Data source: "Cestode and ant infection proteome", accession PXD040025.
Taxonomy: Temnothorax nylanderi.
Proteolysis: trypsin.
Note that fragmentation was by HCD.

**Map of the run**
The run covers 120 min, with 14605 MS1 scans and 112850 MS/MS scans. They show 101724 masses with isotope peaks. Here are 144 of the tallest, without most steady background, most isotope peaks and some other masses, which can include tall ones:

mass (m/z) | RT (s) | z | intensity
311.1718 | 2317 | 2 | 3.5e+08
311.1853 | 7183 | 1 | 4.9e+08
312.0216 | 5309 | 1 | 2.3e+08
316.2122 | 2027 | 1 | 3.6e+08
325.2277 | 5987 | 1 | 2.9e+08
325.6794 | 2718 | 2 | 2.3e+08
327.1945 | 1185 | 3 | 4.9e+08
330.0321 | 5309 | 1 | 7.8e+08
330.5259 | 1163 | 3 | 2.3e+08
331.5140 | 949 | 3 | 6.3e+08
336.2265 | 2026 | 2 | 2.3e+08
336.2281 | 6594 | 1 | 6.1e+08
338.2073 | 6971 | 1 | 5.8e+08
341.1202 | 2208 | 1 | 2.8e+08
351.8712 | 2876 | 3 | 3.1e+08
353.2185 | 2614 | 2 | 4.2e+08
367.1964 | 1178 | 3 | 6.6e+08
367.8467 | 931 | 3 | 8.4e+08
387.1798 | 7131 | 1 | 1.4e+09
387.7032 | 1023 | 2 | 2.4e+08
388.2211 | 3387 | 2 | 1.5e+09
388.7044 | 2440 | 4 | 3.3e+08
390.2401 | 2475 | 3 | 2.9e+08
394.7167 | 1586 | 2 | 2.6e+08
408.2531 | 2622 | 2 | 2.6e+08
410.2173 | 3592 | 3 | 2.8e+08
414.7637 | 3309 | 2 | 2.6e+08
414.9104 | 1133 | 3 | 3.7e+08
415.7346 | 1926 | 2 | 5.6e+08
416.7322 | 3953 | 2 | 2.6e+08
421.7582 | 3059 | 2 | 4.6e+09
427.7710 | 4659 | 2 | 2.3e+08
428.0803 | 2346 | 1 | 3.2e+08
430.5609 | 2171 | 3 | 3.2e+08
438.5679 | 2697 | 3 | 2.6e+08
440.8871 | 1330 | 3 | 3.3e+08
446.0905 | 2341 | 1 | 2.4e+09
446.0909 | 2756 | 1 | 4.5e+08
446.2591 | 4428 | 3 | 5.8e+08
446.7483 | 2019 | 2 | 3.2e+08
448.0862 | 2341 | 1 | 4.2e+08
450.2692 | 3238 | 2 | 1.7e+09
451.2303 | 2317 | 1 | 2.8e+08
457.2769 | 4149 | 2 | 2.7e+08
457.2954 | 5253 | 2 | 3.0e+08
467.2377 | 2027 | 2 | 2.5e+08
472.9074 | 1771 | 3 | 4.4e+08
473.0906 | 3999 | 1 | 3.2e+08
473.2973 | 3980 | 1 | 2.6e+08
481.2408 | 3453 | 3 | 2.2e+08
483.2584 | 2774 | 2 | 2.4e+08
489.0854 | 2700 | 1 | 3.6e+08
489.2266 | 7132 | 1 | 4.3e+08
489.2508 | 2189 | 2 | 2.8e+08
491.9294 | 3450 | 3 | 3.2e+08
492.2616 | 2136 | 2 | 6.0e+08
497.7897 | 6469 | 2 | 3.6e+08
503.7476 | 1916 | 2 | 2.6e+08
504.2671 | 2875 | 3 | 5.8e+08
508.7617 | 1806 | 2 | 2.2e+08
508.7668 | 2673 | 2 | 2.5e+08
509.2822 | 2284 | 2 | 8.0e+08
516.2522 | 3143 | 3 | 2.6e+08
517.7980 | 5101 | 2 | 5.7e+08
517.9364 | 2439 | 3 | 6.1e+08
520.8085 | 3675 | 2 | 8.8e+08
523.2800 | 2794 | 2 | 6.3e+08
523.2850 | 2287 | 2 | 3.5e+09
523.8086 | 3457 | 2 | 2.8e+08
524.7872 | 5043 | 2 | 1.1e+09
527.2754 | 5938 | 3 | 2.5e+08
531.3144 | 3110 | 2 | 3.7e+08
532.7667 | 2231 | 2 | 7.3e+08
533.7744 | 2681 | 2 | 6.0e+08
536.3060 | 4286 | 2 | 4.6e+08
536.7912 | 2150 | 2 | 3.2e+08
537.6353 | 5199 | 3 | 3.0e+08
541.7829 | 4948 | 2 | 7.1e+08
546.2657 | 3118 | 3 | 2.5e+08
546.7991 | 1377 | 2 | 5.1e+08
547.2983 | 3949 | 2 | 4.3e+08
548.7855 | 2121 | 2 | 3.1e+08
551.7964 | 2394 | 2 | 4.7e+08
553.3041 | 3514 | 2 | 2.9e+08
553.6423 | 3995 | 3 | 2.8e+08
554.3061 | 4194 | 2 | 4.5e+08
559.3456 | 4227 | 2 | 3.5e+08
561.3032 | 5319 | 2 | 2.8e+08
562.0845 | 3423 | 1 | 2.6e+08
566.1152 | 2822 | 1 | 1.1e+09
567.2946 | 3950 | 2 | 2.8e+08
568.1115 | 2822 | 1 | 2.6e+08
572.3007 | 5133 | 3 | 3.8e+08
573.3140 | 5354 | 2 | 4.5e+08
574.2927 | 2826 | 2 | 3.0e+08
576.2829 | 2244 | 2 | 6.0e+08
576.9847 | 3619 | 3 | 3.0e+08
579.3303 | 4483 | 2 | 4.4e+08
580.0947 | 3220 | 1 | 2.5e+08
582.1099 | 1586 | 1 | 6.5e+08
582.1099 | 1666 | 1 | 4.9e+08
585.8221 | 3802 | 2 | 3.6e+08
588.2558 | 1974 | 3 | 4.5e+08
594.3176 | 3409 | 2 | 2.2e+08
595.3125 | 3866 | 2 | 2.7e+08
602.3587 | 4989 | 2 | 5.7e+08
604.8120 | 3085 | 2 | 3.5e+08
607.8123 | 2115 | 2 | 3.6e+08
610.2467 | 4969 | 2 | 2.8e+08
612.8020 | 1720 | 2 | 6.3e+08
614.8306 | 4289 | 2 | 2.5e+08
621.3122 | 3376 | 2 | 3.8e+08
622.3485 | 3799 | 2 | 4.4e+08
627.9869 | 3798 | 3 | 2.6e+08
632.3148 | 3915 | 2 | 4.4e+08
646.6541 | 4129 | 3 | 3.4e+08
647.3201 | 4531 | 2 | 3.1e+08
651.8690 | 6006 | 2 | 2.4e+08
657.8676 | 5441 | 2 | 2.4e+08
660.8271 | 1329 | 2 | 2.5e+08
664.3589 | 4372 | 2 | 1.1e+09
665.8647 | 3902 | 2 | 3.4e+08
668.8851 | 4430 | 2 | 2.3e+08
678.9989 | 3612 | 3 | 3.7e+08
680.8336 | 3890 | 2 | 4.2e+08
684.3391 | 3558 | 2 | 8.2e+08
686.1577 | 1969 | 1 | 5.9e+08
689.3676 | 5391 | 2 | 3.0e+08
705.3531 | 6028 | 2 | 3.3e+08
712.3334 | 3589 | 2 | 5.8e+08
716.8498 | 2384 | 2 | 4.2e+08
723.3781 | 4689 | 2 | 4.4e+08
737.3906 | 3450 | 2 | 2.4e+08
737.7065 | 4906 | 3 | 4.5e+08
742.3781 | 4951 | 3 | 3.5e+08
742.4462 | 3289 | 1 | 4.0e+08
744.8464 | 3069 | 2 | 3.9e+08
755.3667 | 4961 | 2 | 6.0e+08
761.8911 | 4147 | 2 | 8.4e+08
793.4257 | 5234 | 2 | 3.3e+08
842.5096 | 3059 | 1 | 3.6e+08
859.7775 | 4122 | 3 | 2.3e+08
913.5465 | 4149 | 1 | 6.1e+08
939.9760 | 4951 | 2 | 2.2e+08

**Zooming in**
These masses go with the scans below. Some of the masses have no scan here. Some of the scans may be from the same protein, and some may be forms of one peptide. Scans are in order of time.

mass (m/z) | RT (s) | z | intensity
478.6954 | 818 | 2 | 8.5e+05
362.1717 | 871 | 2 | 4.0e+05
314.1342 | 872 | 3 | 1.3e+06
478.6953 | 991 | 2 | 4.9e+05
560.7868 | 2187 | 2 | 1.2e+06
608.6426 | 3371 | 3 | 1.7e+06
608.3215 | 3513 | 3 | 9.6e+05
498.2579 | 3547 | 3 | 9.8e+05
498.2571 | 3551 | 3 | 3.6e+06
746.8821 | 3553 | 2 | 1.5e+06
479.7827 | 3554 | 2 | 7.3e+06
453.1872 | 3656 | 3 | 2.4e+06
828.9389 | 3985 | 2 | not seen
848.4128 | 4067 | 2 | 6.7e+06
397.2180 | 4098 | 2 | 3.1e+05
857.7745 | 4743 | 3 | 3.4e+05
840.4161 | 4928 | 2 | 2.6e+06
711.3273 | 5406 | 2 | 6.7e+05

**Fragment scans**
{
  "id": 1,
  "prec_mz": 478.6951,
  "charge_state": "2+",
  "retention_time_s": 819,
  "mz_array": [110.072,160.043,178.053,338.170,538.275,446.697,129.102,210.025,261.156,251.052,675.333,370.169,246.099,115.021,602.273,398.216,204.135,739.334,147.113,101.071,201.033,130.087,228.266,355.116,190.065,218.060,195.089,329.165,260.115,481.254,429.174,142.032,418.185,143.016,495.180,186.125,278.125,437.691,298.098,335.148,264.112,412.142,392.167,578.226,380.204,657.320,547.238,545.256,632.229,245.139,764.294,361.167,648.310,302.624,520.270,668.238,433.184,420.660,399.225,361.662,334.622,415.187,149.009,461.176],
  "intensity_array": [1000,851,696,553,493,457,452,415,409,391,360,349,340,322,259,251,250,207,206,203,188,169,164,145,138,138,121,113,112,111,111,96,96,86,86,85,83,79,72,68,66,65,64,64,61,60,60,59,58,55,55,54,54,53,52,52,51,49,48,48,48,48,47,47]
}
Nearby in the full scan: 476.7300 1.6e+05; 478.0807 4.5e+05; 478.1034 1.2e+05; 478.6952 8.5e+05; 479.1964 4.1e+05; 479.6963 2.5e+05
First choice: GC[+57.0215]HGM[+15.9949]HGGK [very strong]
Source protein: Apolipophorins (LOC112453878, A0A6J1PMU0, Temnothorax curvispinosus)
Fragment assignments: 110.07 = immonium H, 129.10 = y1-H2O, 130.09 = y1-NH3, 147.11 = y1, 186.13 = y2-H2O, 190.07 = a2, 204.14 = y2, 218.06 = b2, 261.16 = y3, 338.17 = y7-CH4SO++, 355.12 = b3, 361.66 = y7-NH3++, 370.17 = y7++, 380.20 = y4-H2O, 398.22 = y4, 412.14 = b4, 446.70 = precursor-CH4SO++, 481.25 = y5-CH4SO, 495.18 = b5-CH4SO, 538.28 = y6-CH4SO, 545.26 = y5, 602.27 = y6, 675.33 = y7-CH4SO, 739.33 = y7

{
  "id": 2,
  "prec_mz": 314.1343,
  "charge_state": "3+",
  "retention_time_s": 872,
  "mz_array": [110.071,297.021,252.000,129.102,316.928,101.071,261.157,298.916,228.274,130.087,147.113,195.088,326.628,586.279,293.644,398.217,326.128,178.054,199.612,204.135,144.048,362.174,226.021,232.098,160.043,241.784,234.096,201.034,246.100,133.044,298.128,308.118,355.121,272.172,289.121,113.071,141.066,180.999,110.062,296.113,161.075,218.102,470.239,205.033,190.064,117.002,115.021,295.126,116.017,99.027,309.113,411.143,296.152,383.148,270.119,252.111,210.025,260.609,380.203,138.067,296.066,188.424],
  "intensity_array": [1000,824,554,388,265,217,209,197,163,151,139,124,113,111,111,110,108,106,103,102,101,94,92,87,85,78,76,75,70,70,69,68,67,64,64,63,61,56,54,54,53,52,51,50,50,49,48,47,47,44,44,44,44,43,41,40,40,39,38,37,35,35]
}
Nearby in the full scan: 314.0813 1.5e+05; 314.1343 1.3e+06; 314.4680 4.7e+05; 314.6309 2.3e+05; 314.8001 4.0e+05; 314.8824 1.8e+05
Relative to scan 1, this peptide measures about 15.99 Da lighter. Recurring here: that scan's b3, y1, y2, y3 and y4. Shifted by that mass, divided by the ion's charge: that scan's y6 to 586.28, y7++ to 362.17.
First choice: GC[+57.0215]HGMHGGK [very strong]
Source protein: Apolipophorins (LOC112453878, A0A6J1PMU0, Temnothorax curvispinosus)
Fragment assignments: 110.07 = immonium H, 129.10 = y1-H2O, 130.09 = y1-NH3, 133.04 = immonium C(cam), 147.11 = y1, 190.06 = a2, 199.61 = y4++, 204.14 = y2, 241.78 = y7+++, 252.11 = int(HGG), 261.16 = y3, 293.64 = y6++, 295.13 = y8+++, 326.13 = int(HGM), 355.12 = b3, 362.17 = y7++, 380.20 = y4-H2O, 383.15 = int(GMHG), 398.22 = y4, 586.28 = y6

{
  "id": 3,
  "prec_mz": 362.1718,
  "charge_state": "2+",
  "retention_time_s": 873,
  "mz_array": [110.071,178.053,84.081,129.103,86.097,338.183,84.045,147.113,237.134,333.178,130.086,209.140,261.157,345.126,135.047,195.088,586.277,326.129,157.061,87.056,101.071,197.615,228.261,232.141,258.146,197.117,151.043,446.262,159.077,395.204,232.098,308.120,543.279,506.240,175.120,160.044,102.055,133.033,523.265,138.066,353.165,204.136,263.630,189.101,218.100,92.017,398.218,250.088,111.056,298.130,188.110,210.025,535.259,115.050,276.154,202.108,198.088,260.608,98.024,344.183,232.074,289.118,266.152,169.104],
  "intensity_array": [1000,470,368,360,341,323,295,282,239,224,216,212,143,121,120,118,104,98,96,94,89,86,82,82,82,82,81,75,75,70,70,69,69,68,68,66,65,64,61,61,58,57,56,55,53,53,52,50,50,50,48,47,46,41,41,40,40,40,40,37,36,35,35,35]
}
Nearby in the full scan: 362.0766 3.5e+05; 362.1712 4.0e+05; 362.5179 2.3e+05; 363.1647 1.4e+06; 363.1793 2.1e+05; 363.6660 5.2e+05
Against scan 2, this peptide measures about 217.05 Da lighter. The two peak together, so the shorter may have broken off the longer in the ion source. Shared peaks include that scan's y1, y2, y3, y4 and y6.
First choice: HGMHGGK [very strong]
Source protein: Apolipophorins (LOC112453878, A0A6J1PMU0, Temnothorax curvispinosus)
Fragment assignments: 84.08 = immonium K-NH3, 110.07 = immonium H, 129.10 = y1-H2O, 130.09 = y1-NH3, 147.11 = y1, 195.09 = b2, 204.14 = y2, 232.10 = b4++, 260.61 = b5++, 261.16 = y3, 289.12 = b6++, 298.13 = a3, 308.12 = b3-H2O, 326.13 = b3, 353.17 = precursor-H2O++, 398.22 = y4, 586.28 = y6

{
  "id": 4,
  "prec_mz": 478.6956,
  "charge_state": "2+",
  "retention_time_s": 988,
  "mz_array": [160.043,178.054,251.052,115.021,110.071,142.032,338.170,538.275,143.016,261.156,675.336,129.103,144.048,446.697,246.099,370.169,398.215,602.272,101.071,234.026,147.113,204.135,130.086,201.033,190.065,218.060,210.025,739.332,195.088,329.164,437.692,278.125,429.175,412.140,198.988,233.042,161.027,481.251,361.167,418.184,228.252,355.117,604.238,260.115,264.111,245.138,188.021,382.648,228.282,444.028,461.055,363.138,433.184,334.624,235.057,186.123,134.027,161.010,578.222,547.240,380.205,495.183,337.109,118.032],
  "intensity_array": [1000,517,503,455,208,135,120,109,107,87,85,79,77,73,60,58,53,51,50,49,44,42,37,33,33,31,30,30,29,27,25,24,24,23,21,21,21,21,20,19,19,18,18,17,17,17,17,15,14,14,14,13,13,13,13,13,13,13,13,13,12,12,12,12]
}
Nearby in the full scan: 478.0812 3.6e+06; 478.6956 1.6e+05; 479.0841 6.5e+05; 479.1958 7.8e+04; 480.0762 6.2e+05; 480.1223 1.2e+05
Same precursor as scan 1, but 3 min later. Shared peaks include that scan's b4, y1, y2, y3, y4, y6, y7 and y7++.
First choice: GC[+57.0215]HGM[+15.9949]HGGK [strong]
Source protein: Apolipophorins (LOC112453878, A0A6J1PMU0, Temnothorax curvispinosus)
Fragment assignments: 110.07 = immonium H, 129.10 = y1-H2O, 130.09 = y1-NH3, 147.11 = y1, 186.12 = y2-H2O, 190.07 = a2, 204.14 = y2, 218.06 = b2, 261.16 = y3, 337.11 = b3-H2O, 338.17 = y7-CH4SO++, 355.12 = b3, 370.17 = y7++, 380.21 = y4-H2O, 398.22 = y4, 412.14 = b4, 446.70 = precursor-CH4SO++, 481.25 = y5-CH4SO, 538.28 = y6-CH4SO, 602.27 = y6, 675.34 = y7-CH4SO, 739.33 = y7

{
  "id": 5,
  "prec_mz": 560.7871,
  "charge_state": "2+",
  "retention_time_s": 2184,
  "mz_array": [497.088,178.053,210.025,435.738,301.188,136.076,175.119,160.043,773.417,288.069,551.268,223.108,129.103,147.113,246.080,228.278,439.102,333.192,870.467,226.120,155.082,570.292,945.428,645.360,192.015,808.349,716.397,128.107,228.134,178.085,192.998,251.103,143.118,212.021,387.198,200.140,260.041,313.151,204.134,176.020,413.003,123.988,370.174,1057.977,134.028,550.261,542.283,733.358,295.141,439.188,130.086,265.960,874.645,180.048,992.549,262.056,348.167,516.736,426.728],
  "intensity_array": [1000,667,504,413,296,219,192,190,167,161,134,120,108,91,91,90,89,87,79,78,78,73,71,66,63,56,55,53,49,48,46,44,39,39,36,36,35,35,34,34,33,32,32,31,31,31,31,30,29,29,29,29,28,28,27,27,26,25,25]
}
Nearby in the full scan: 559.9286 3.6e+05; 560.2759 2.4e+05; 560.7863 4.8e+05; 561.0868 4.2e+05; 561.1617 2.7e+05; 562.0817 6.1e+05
First choice: YSPGASGSLPGK [very strong]
Source protein: Galectin-3 (DBV15_08476, A0A4S2KVA8, Temnothorax longispinosus)
Fragment assignments: 129.10 = y1-H2O, 130.09 = y1-NH3, 136.08 = immonium Y, 147.11 = y1, 204.13 = y2, 223.11 = a2, 226.12 = int(PGA), 251.10 = b2, 301.19 = y3, 313.15 = int(SPGA), 370.17 = int(PGASG), 435.74 = y10++, 645.36 = y7, 716.40 = y8, 773.42 = y9, 870.47 = y10

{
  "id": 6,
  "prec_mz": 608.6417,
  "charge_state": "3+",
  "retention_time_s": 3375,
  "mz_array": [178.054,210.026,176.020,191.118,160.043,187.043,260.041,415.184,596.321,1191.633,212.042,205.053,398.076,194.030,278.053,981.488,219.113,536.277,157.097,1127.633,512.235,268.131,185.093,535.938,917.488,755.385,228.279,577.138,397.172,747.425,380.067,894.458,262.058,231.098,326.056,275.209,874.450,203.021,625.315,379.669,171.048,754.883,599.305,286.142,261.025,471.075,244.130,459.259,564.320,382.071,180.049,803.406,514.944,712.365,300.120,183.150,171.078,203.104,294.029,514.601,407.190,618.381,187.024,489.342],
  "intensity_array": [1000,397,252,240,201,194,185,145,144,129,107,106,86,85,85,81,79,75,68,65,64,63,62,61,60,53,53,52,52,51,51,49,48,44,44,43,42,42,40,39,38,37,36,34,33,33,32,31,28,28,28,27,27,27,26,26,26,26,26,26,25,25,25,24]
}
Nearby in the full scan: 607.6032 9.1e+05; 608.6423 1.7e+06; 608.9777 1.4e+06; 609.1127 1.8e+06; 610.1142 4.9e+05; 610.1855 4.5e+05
First choice: FAPSTEPLSM[+15.9949]EETLKK [very strong]
Source protein: Glutathione peroxidase (LOC112463011, A0A6J1QSM6, Temnothorax curvispinosus)
Fragment assignments: 191.12 = a2, 219.11 = b2, 275.21 = y2, 489.34 = y4, 535.94 = y14+++, 536.28 = y14+++ iso1, 564.32 = y10-CH4SO++, 596.32 = y10++, 618.38 = y5, 747.43 = y6, 754.88 = y13++, 755.39 = y13++ iso1, 803.41 = y14++, 894.46 = y7, 981.49 = y8, 1127.63 = y10-CH4SO, 1191.63 = y10

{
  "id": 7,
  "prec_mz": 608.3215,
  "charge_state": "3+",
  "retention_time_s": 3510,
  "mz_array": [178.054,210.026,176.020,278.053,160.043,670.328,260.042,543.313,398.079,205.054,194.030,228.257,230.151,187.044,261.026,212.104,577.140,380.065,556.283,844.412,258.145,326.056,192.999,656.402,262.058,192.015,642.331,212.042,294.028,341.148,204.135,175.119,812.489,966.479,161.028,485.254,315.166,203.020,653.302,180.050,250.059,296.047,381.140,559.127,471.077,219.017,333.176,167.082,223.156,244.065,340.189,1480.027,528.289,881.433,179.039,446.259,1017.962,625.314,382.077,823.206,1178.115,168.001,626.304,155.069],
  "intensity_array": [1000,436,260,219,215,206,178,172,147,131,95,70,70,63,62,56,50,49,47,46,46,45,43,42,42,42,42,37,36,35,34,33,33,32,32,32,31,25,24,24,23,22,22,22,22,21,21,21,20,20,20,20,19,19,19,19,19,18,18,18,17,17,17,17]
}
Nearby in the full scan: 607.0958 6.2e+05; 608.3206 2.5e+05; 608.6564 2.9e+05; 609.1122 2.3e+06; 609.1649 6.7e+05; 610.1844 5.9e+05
First choice: RGDVGANPNEGVIPLEGK picked at isotope +1 [very strong]
Source protein: Galectin-3 (DBV15_08476, A0A4S2KVA8, Temnothorax longispinosus)
Fragment assignments: 204.14 = y2, 315.17 = y3-H2O, 333.18 = y3, 446.26 = y4, 485.25 = b5, 528.29 = y10++, 543.31 = y5, 556.28 = b6, 625.31 = y12-NH3++, 642.33 = a7, 653.30 = b7-NH3, 656.40 = y6, 670.33 = b7, 812.49 = y8, 881.43 = b9

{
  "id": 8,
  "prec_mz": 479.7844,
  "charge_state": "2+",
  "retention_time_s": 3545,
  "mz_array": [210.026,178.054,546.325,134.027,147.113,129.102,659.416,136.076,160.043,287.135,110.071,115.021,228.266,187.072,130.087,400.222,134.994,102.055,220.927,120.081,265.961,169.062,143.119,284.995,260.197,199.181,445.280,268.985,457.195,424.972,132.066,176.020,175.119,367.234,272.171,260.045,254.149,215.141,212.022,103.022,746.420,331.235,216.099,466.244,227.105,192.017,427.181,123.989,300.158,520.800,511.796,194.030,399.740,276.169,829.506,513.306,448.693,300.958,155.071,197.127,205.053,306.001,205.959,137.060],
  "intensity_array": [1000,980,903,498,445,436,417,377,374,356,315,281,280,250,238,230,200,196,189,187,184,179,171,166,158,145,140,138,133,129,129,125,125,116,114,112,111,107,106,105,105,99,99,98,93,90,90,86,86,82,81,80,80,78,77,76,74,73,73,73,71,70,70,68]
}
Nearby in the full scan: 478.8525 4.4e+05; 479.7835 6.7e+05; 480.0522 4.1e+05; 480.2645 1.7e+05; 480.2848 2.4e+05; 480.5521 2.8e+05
First choice: EGLITNAIK [very strong]
Source protein: Glutathione peroxidase (LOC112463011, A0A6J1QSM6, Temnothorax curvispinosus)
Fragment assignments: 102.06 = a1, 129.10 = y1-H2O, 130.09 = y1-NH3, 147.11 = y1, 169.06 = b2-H2O, 187.07 = b2, 260.20 = y2, 287.14 = int(TNA), 300.16 = b3, 331.24 = y3, 400.22 = int(ITNA), 445.28 = y4, 546.33 = y5, 659.42 = y6, 829.51 = y8

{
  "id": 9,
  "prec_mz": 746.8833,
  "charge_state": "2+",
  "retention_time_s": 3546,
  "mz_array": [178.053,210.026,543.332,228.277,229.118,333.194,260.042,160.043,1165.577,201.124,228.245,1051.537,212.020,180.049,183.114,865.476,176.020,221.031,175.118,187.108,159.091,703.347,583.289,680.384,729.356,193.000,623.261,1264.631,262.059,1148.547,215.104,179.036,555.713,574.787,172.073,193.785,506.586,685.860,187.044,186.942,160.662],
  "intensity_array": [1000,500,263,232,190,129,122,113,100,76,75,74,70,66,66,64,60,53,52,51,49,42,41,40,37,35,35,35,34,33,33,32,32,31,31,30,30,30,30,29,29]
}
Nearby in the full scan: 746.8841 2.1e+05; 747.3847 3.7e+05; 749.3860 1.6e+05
First choice: IDVNGENAHPLWK [very strong]
Source protein: Glutathione peroxidase (LOC112463011, A0A6J1QSM6, Temnothorax curvispinosus)
Fragment assignments: 159.09 = immonium W, 201.12 = a2, 229.12 = b2, 333.19 = y2, 543.33 = y4, 574.79 = y10-NH3++, 583.29 = y10++, 680.38 = y5, 865.48 = y7, 1051.54 = y9, 1148.55 = y10-NH3, 1165.58 = y10, 1264.63 = y11

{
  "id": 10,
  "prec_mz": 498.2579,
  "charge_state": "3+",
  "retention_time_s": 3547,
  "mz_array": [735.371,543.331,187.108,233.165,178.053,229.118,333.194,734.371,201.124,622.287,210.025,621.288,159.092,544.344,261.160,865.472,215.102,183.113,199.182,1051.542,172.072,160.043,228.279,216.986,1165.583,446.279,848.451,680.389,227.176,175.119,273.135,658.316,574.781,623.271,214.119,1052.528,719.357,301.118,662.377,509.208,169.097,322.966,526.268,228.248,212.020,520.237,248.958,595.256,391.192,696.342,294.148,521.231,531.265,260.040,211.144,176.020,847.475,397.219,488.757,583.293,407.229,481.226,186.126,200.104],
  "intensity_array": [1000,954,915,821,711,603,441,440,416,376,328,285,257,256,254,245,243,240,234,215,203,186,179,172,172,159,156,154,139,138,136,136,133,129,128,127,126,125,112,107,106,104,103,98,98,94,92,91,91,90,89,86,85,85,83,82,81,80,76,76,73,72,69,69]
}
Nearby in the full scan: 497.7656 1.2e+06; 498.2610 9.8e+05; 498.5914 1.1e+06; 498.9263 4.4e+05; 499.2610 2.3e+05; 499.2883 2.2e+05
The same neutral mass as scan 9, at another charge and at about the same time. Recurring here: that scan's b2, y2, y4, y5, y7, y9, y10 and y10++.
First choice: IDVNGENAHPLWK [very strong]
Source protein: Glutathione peroxidase (LOC112463011, A0A6J1QSM6, Temnothorax curvispinosus)
Fragment assignments: 159.09 = immonium W, 201.12 = a2, 229.12 = b2, 301.12 = int(NGE), 333.19 = y2, 446.28 = y3, 488.76 = y8-H2O++, 526.27 = y9++, 543.33 = y4, 574.78 = y10-NH3++, 583.29 = y10++, 680.39 = y5, 848.45 = y7-NH3, 865.47 = y7, 1051.54 = y9, 1165.58 = y10

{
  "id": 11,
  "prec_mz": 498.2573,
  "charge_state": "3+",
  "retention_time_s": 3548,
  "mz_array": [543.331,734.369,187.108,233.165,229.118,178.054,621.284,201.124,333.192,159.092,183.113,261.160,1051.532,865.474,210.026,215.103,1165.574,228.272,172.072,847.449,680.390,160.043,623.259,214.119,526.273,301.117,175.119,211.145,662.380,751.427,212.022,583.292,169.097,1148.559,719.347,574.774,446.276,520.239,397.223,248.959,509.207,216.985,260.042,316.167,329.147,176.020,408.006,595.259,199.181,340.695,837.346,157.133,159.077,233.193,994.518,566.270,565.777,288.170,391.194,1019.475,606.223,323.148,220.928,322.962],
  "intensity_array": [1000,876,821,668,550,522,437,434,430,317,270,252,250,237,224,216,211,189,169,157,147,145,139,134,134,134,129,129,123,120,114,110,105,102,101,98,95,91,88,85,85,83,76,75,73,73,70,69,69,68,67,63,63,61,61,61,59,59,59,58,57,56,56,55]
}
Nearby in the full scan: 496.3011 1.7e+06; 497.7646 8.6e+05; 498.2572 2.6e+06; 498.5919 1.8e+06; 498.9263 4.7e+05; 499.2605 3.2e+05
Same precursor as scan 10 and at about the same time. Recurring here: that scan's y3, y4, y5, y7, y9, y9++, y10 and y10++.
First choice: IDVNGENAHPLWK [very strong]
Source protein: Glutathione peroxidase (LOC112463011, A0A6J1QSM6, Temnothorax curvispinosus)
Fragment assignments: 159.09 = immonium W, 201.12 = a2, 229.12 = b2, 301.12 = int(NGE), 316.17 = y2-NH3, 323.15 = int(NAH), 329.15 = int(DVN), 333.19 = y2, 340.70 = y5++, 397.22 = int(PLW), 446.28 = y3, 526.27 = y9++, 543.33 = y4, 574.77 = y10-NH3++, 583.29 = y10++, 680.39 = y5, 751.43 = y6, 865.47 = y7, 994.52 = y8, 1051.53 = y9, 1148.56 = y10-NH3, 1165.57 = y10

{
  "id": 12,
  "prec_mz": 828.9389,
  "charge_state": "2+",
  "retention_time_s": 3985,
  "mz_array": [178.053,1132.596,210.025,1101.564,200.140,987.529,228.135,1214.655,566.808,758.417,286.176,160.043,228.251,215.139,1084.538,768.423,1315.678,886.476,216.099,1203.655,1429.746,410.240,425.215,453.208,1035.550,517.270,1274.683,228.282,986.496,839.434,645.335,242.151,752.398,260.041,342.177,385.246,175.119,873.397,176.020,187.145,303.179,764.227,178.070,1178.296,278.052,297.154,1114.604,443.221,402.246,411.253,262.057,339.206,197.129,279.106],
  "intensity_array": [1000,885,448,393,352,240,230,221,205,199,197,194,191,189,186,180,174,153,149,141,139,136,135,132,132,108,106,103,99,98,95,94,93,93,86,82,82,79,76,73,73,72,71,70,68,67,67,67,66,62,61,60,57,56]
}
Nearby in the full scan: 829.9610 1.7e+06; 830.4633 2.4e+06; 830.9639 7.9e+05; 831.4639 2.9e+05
First choice: NLNTLNTQLQDVQR [very strong]
Source protein: Vesicle-trafficking protein SEC22b-B (LOC112468263, A0A6J1RKD3, Temnothorax curvispinosus)
Fragment assignments: 175.12 = y1, 200.14 = a2, 228.14 = b2, 303.18 = y2, 342.18 = b3, 402.25 = y3, 425.22 = b4-H2O, 443.22 = b4, 517.27 = y4, 645.34 = y5, 758.42 = y6, 886.48 = y7, 987.53 = y8, 1084.54 = y9-NH3, 1101.56 = y9, 1214.66 = y10, 1315.68 = y11, 1429.75 = y12

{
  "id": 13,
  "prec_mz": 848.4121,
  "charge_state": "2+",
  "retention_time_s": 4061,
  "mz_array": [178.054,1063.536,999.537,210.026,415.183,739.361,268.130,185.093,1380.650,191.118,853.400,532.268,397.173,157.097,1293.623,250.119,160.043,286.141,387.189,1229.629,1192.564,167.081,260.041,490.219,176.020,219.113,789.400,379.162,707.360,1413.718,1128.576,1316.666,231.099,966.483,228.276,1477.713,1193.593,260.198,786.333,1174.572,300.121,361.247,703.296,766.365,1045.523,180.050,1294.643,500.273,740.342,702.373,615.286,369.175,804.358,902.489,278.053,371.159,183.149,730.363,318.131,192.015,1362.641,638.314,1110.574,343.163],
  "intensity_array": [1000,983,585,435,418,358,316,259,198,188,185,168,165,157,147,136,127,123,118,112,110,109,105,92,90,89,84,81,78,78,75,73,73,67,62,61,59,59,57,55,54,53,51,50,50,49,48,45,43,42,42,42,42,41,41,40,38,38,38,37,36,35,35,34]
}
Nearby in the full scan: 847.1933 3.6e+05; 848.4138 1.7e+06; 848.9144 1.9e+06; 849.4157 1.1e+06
Relative to scan 6, this peptide measures about 128.09 Da lighter. The peaks in common include that scan's b2. Moved by the same mass, divided by the ion's charge: that scan's y4 to 361.25 (y3 here), y7 to 766.37 (y6 here), y8 to 853.40 (y7 here), y10 to 1063.54 (y9 here), y10++ to 532.27 (y9++ here).
First choice: FAPSTEPLSM[+15.9949]EETLK [very strong]
Source protein: Glutathione peroxidase (LOC112463011, A0A6J1QSM6, Temnothorax curvispinosus)
Fragment assignments: 191.12 = a2, 219.11 = b2, 260.20 = y2, 268.13 = int(PST-H2O), 286.14 = int(PST), 300.12 = int(STE-H2O), 318.13 = int(STE), 361.25 = y3, 415.18 = int(PSTE), 500.27 = y9-CH4SO++, 532.27 = y9++, 615.29 = b6-H2O, 638.31 = y11-H2O++, 702.37 = y6-CH4SO, 703.30 = int(PLSM[+15.9949]EE), 707.36 = y13-CH4SO++, 730.36 = y13-H2O++, 739.36 = y13++, 766.37 = y6, 789.40 = y7-CH4SO, 853.40 = y7, 902.49 = y8-CH4SO, 966.48 = y8, 999.54 = y9-CH4SO, 1045.52 = y9-H2O, 1063.54 = y9, 1128.58 = y10-CH4SO, 1174.57 = y10-H2O, 1192.56 = y10, 1229.63 = y11-CH4SO, 1293.62 = y11, 1316.67 = y12-CH4SO, 1362.64 = y12-H2O, 1380.65 = y12, 1413.72 = y13-CH4SO, 1477.71 = y13

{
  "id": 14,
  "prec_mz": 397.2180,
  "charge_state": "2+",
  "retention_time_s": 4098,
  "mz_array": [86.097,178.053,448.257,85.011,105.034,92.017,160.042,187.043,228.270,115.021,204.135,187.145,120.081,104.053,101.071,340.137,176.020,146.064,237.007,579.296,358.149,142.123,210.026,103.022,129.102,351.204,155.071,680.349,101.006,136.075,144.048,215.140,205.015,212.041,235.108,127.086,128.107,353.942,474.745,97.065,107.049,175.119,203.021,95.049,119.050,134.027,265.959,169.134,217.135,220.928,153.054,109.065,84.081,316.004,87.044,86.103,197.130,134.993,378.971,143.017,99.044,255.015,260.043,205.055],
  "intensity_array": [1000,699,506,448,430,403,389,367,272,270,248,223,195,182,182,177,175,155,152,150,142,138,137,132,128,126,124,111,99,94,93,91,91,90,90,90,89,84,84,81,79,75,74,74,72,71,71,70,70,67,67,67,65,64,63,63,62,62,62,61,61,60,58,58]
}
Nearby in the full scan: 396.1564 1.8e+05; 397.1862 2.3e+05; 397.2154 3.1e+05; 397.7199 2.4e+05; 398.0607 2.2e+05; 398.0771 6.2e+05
First choice: LTMPFGK [very strong]
Source protein: glutathione transferase (LOC112461694, A0A6J1QQH8, Temnothorax curvispinosus)
Fragment assignments: 84.08 = immonium K-NH3, 86.10 = immonium L/I, 104.05 = immonium M, 120.08 = immonium F, 129.10 = y1-H2O, 187.15 = a2, 197.13 = b2-H2O, 204.14 = y2, 215.14 = b2, 351.20 = y3, 448.26 = y4, 579.30 = y5, 680.35 = y6

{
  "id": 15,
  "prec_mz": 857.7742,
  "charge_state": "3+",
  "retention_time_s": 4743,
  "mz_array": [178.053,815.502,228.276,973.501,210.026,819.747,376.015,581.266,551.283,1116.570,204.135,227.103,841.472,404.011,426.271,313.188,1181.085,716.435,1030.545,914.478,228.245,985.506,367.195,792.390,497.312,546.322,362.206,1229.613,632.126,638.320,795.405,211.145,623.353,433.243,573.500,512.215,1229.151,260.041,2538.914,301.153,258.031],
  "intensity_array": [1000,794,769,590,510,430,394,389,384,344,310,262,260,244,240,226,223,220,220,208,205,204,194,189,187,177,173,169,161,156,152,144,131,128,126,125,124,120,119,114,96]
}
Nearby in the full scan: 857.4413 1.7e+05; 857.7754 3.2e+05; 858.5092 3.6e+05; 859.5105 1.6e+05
First choice: LPEGNNPFLRPVVGGSSGPGSPSYGK picked at isotope +1 [weak]; LPEGN[+0.9840]NPFLRPVVGGSSGPGSPSYGK [very weak]
Source protein: Galectin-3 (DBV15_08476, A0A4S2KVA8, Temnothorax longispinosus)
Fragment assignments, taking the likeliest candidate: 204.14 = y2, 211.15 = b2, 367.20 = y3, 551.28 = y5, 638.32 = y6, 792.39 = y8, 819.75 = y25+++, 973.50 = y20++, 1030.55 = y21++

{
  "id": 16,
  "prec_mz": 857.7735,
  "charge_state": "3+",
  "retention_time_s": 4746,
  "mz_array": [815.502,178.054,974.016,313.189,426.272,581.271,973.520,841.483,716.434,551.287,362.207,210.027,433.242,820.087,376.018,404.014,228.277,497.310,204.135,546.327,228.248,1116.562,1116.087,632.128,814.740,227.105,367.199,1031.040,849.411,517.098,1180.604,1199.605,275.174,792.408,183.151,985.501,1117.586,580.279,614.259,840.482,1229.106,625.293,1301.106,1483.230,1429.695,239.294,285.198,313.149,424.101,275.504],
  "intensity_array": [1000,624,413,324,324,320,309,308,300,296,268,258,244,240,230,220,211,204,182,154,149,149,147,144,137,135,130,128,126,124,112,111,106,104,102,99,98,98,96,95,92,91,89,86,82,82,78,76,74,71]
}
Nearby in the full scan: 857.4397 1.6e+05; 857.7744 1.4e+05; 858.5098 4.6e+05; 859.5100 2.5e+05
First choice: LPEGNNPFLRPVVGGSSGPGSPSYGK picked at isotope +1 [strong]
Source protein: Galectin-3 (DBV15_08476, A0A4S2KVA8, Temnothorax longispinosus)
Fragment assignments: 183.15 = a2, 204.14 = y2, 367.20 = y3, 551.29 = y5, 625.29 = b6, 849.41 = y9, 973.52 = y20++, 974.02 = y20++ iso1, 1180.60 = y24++, 1229.11 = y25++

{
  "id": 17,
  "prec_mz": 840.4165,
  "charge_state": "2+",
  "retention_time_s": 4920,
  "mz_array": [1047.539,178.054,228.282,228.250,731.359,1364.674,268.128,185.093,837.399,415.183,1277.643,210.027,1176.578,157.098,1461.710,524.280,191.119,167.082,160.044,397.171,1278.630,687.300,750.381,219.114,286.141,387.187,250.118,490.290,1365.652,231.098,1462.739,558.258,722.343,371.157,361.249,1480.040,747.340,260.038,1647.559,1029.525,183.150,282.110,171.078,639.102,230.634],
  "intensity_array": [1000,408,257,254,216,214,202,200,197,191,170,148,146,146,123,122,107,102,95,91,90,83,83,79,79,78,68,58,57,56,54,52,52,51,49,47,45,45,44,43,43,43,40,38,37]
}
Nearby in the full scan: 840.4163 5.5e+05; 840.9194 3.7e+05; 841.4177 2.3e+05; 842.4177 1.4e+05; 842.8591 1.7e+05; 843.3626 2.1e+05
Compared with scan 13, the neutral mass is about 15.99 Da lighter. The peaks in common include scan 13's b2 and y3. Moved by the same mass, divided by the ion's charge: that scan's y6 to 750.38, y7 to 837.40, y9 to 1047.54, y9++ to 524.28, y10 to 1176.58.
First choice: FAPSTEPLSMEETLK [very strong]
Source protein: Glutathione peroxidase (LOC112463011, A0A6J1QSM6, Temnothorax curvispinosus)
Fragment assignments: 157.10 = int(PS-CO), 167.08 = int(PS-H2O), 185.09 = int(PS), 191.12 = a2, 219.11 = b2, 231.10 = int(TE), 268.13 = int(PST-H2O), 286.14 = int(PST), 361.25 = y3, 415.18 = int(PSTE), 490.29 = y4, 524.28 = y9++, 722.34 = y13-H2O++, 731.36 = y13++, 750.38 = y6, 837.40 = y7, 1029.53 = y9-H2O, 1047.54 = y9, 1176.58 = y10, 1277.64 = y11, 1364.67 = y12, 1461.71 = y13

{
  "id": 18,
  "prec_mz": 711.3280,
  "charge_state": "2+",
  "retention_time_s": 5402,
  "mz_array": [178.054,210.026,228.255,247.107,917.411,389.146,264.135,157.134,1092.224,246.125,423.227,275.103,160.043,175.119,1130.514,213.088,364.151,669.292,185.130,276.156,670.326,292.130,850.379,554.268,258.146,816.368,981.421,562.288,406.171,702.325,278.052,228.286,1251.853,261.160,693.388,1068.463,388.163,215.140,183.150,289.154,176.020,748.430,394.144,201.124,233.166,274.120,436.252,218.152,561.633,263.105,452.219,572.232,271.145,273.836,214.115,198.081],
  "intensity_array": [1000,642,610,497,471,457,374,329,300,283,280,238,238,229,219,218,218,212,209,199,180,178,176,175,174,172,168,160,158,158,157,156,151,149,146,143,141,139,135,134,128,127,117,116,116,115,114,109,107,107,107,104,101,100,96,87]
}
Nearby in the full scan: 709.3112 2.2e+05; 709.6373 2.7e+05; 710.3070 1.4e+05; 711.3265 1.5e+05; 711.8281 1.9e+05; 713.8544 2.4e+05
First choice: QYNVTFDMFEK [very strong]
Source protein: Glutathione peroxidase (LOC112463011, A0A6J1QSM6, Temnothorax curvispinosus)
Fragment assignments: 258.15 = y2-H2O, 264.14 = a2, 274.12 = b2-H2O, 275.10 = b2-NH3, 276.16 = y2, 292.13 = b2, 364.15 = int(TFD), 388.16 = b3-H2O, 389.15 = b3-NH3, 394.14 = int(FDM), 406.17 = b3, 423.23 = y3, 554.27 = y4, 669.29 = y5, 702.33 = precursor-H2O++, 816.37 = y6, 850.38 = b7-H2O, 917.41 = y7, 981.42 = b8-H2O, 1130.51 = y9

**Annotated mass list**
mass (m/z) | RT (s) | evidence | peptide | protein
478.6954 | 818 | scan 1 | GC[+57.0215]HGM[+15.9949]HGGK | Apolipophorins (A0A6J1PMU0)
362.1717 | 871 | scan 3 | HGMHGGK | Apolipophorins (A0A6J1PMU0)
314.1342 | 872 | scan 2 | GC[+57.0215]HGMHGGK | Apolipophorins (A0A6J1PMU0)
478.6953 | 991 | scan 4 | GC[+57.0215]HGM[+15.9949]HGGK | Apolipophorins (A0A6J1PMU0)
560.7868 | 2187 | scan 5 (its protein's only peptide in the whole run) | YSPGASGSLPGK | Galectin-3 (A0A4S2KVA8) (rests on one peptide)
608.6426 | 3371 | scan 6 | FAPSTEPLSM[+15.9949]EETLKK | Glutathione peroxidase (A0A6J1QSM6)
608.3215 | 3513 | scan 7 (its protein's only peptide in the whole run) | RGDVGANPNEGVIPLEGK picked at isotope +1 | Galectin-3 (A0A4S2KVA8) (rests on one peptide)
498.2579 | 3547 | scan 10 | IDVNGENAHPLWK | Glutathione peroxidase (A0A6J1QSM6)
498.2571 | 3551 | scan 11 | IDVNGENAHPLWK | Glutathione peroxidase (A0A6J1QSM6)
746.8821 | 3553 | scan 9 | IDVNGENAHPLWK | Glutathione peroxidase (A0A6J1QSM6)
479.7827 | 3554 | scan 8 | EGLITNAIK | Glutathione peroxidase (A0A6J1QSM6)
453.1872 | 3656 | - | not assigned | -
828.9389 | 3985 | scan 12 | NLNTLNTQLQDVQR | Vesicle-trafficking protein SEC22b-B (A0A6J1RKD3)
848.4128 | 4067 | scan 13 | FAPSTEPLSM[+15.9949]EETLK | Glutathione peroxidase (A0A6J1QSM6)
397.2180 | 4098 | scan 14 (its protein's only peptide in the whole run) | LTMPFGK | glutathione transferase (A0A6J1QQH8) (rests on one peptide)
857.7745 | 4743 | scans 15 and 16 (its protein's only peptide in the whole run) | LPEGNNPFLRPVVGGSSGPGSPSYGK picked at isotope +1 | Galectin-3 (A0A4S2KVA8) (rests on one peptide)
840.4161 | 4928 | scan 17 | FAPSTEPLSMEETLK | Glutathione peroxidase (A0A6J1QSM6)
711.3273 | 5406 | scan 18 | QYNVTFDMFEK | Glutathione peroxidase (A0A6J1QSM6)

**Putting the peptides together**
- Scans 1, 2, 3 and 4: 2 peptides of Apolipophorins (LOC112453878, A0A6J1PMU0, Temnothorax curvispinosus). These scans cover residues 29-37 of its 3383 residues.
- Scans 5, 7, 15 and 16: 3 peptides of Galectin-3 (DBV15_08476, A0A4S2KVA8, Temnothorax longispinosus). These scans cover residues 397-408 and 604-647 of its 938 residues.
- Scans 6, 8, 9, 10, 11, 13, 17 and 18: 5 peptides of Glutathione peroxidase (LOC112463011, A0A6J1QSM6, Temnothorax curvispinosus). These scans cover residues 130-153, 160-168 and 186-201 of its 203 residues.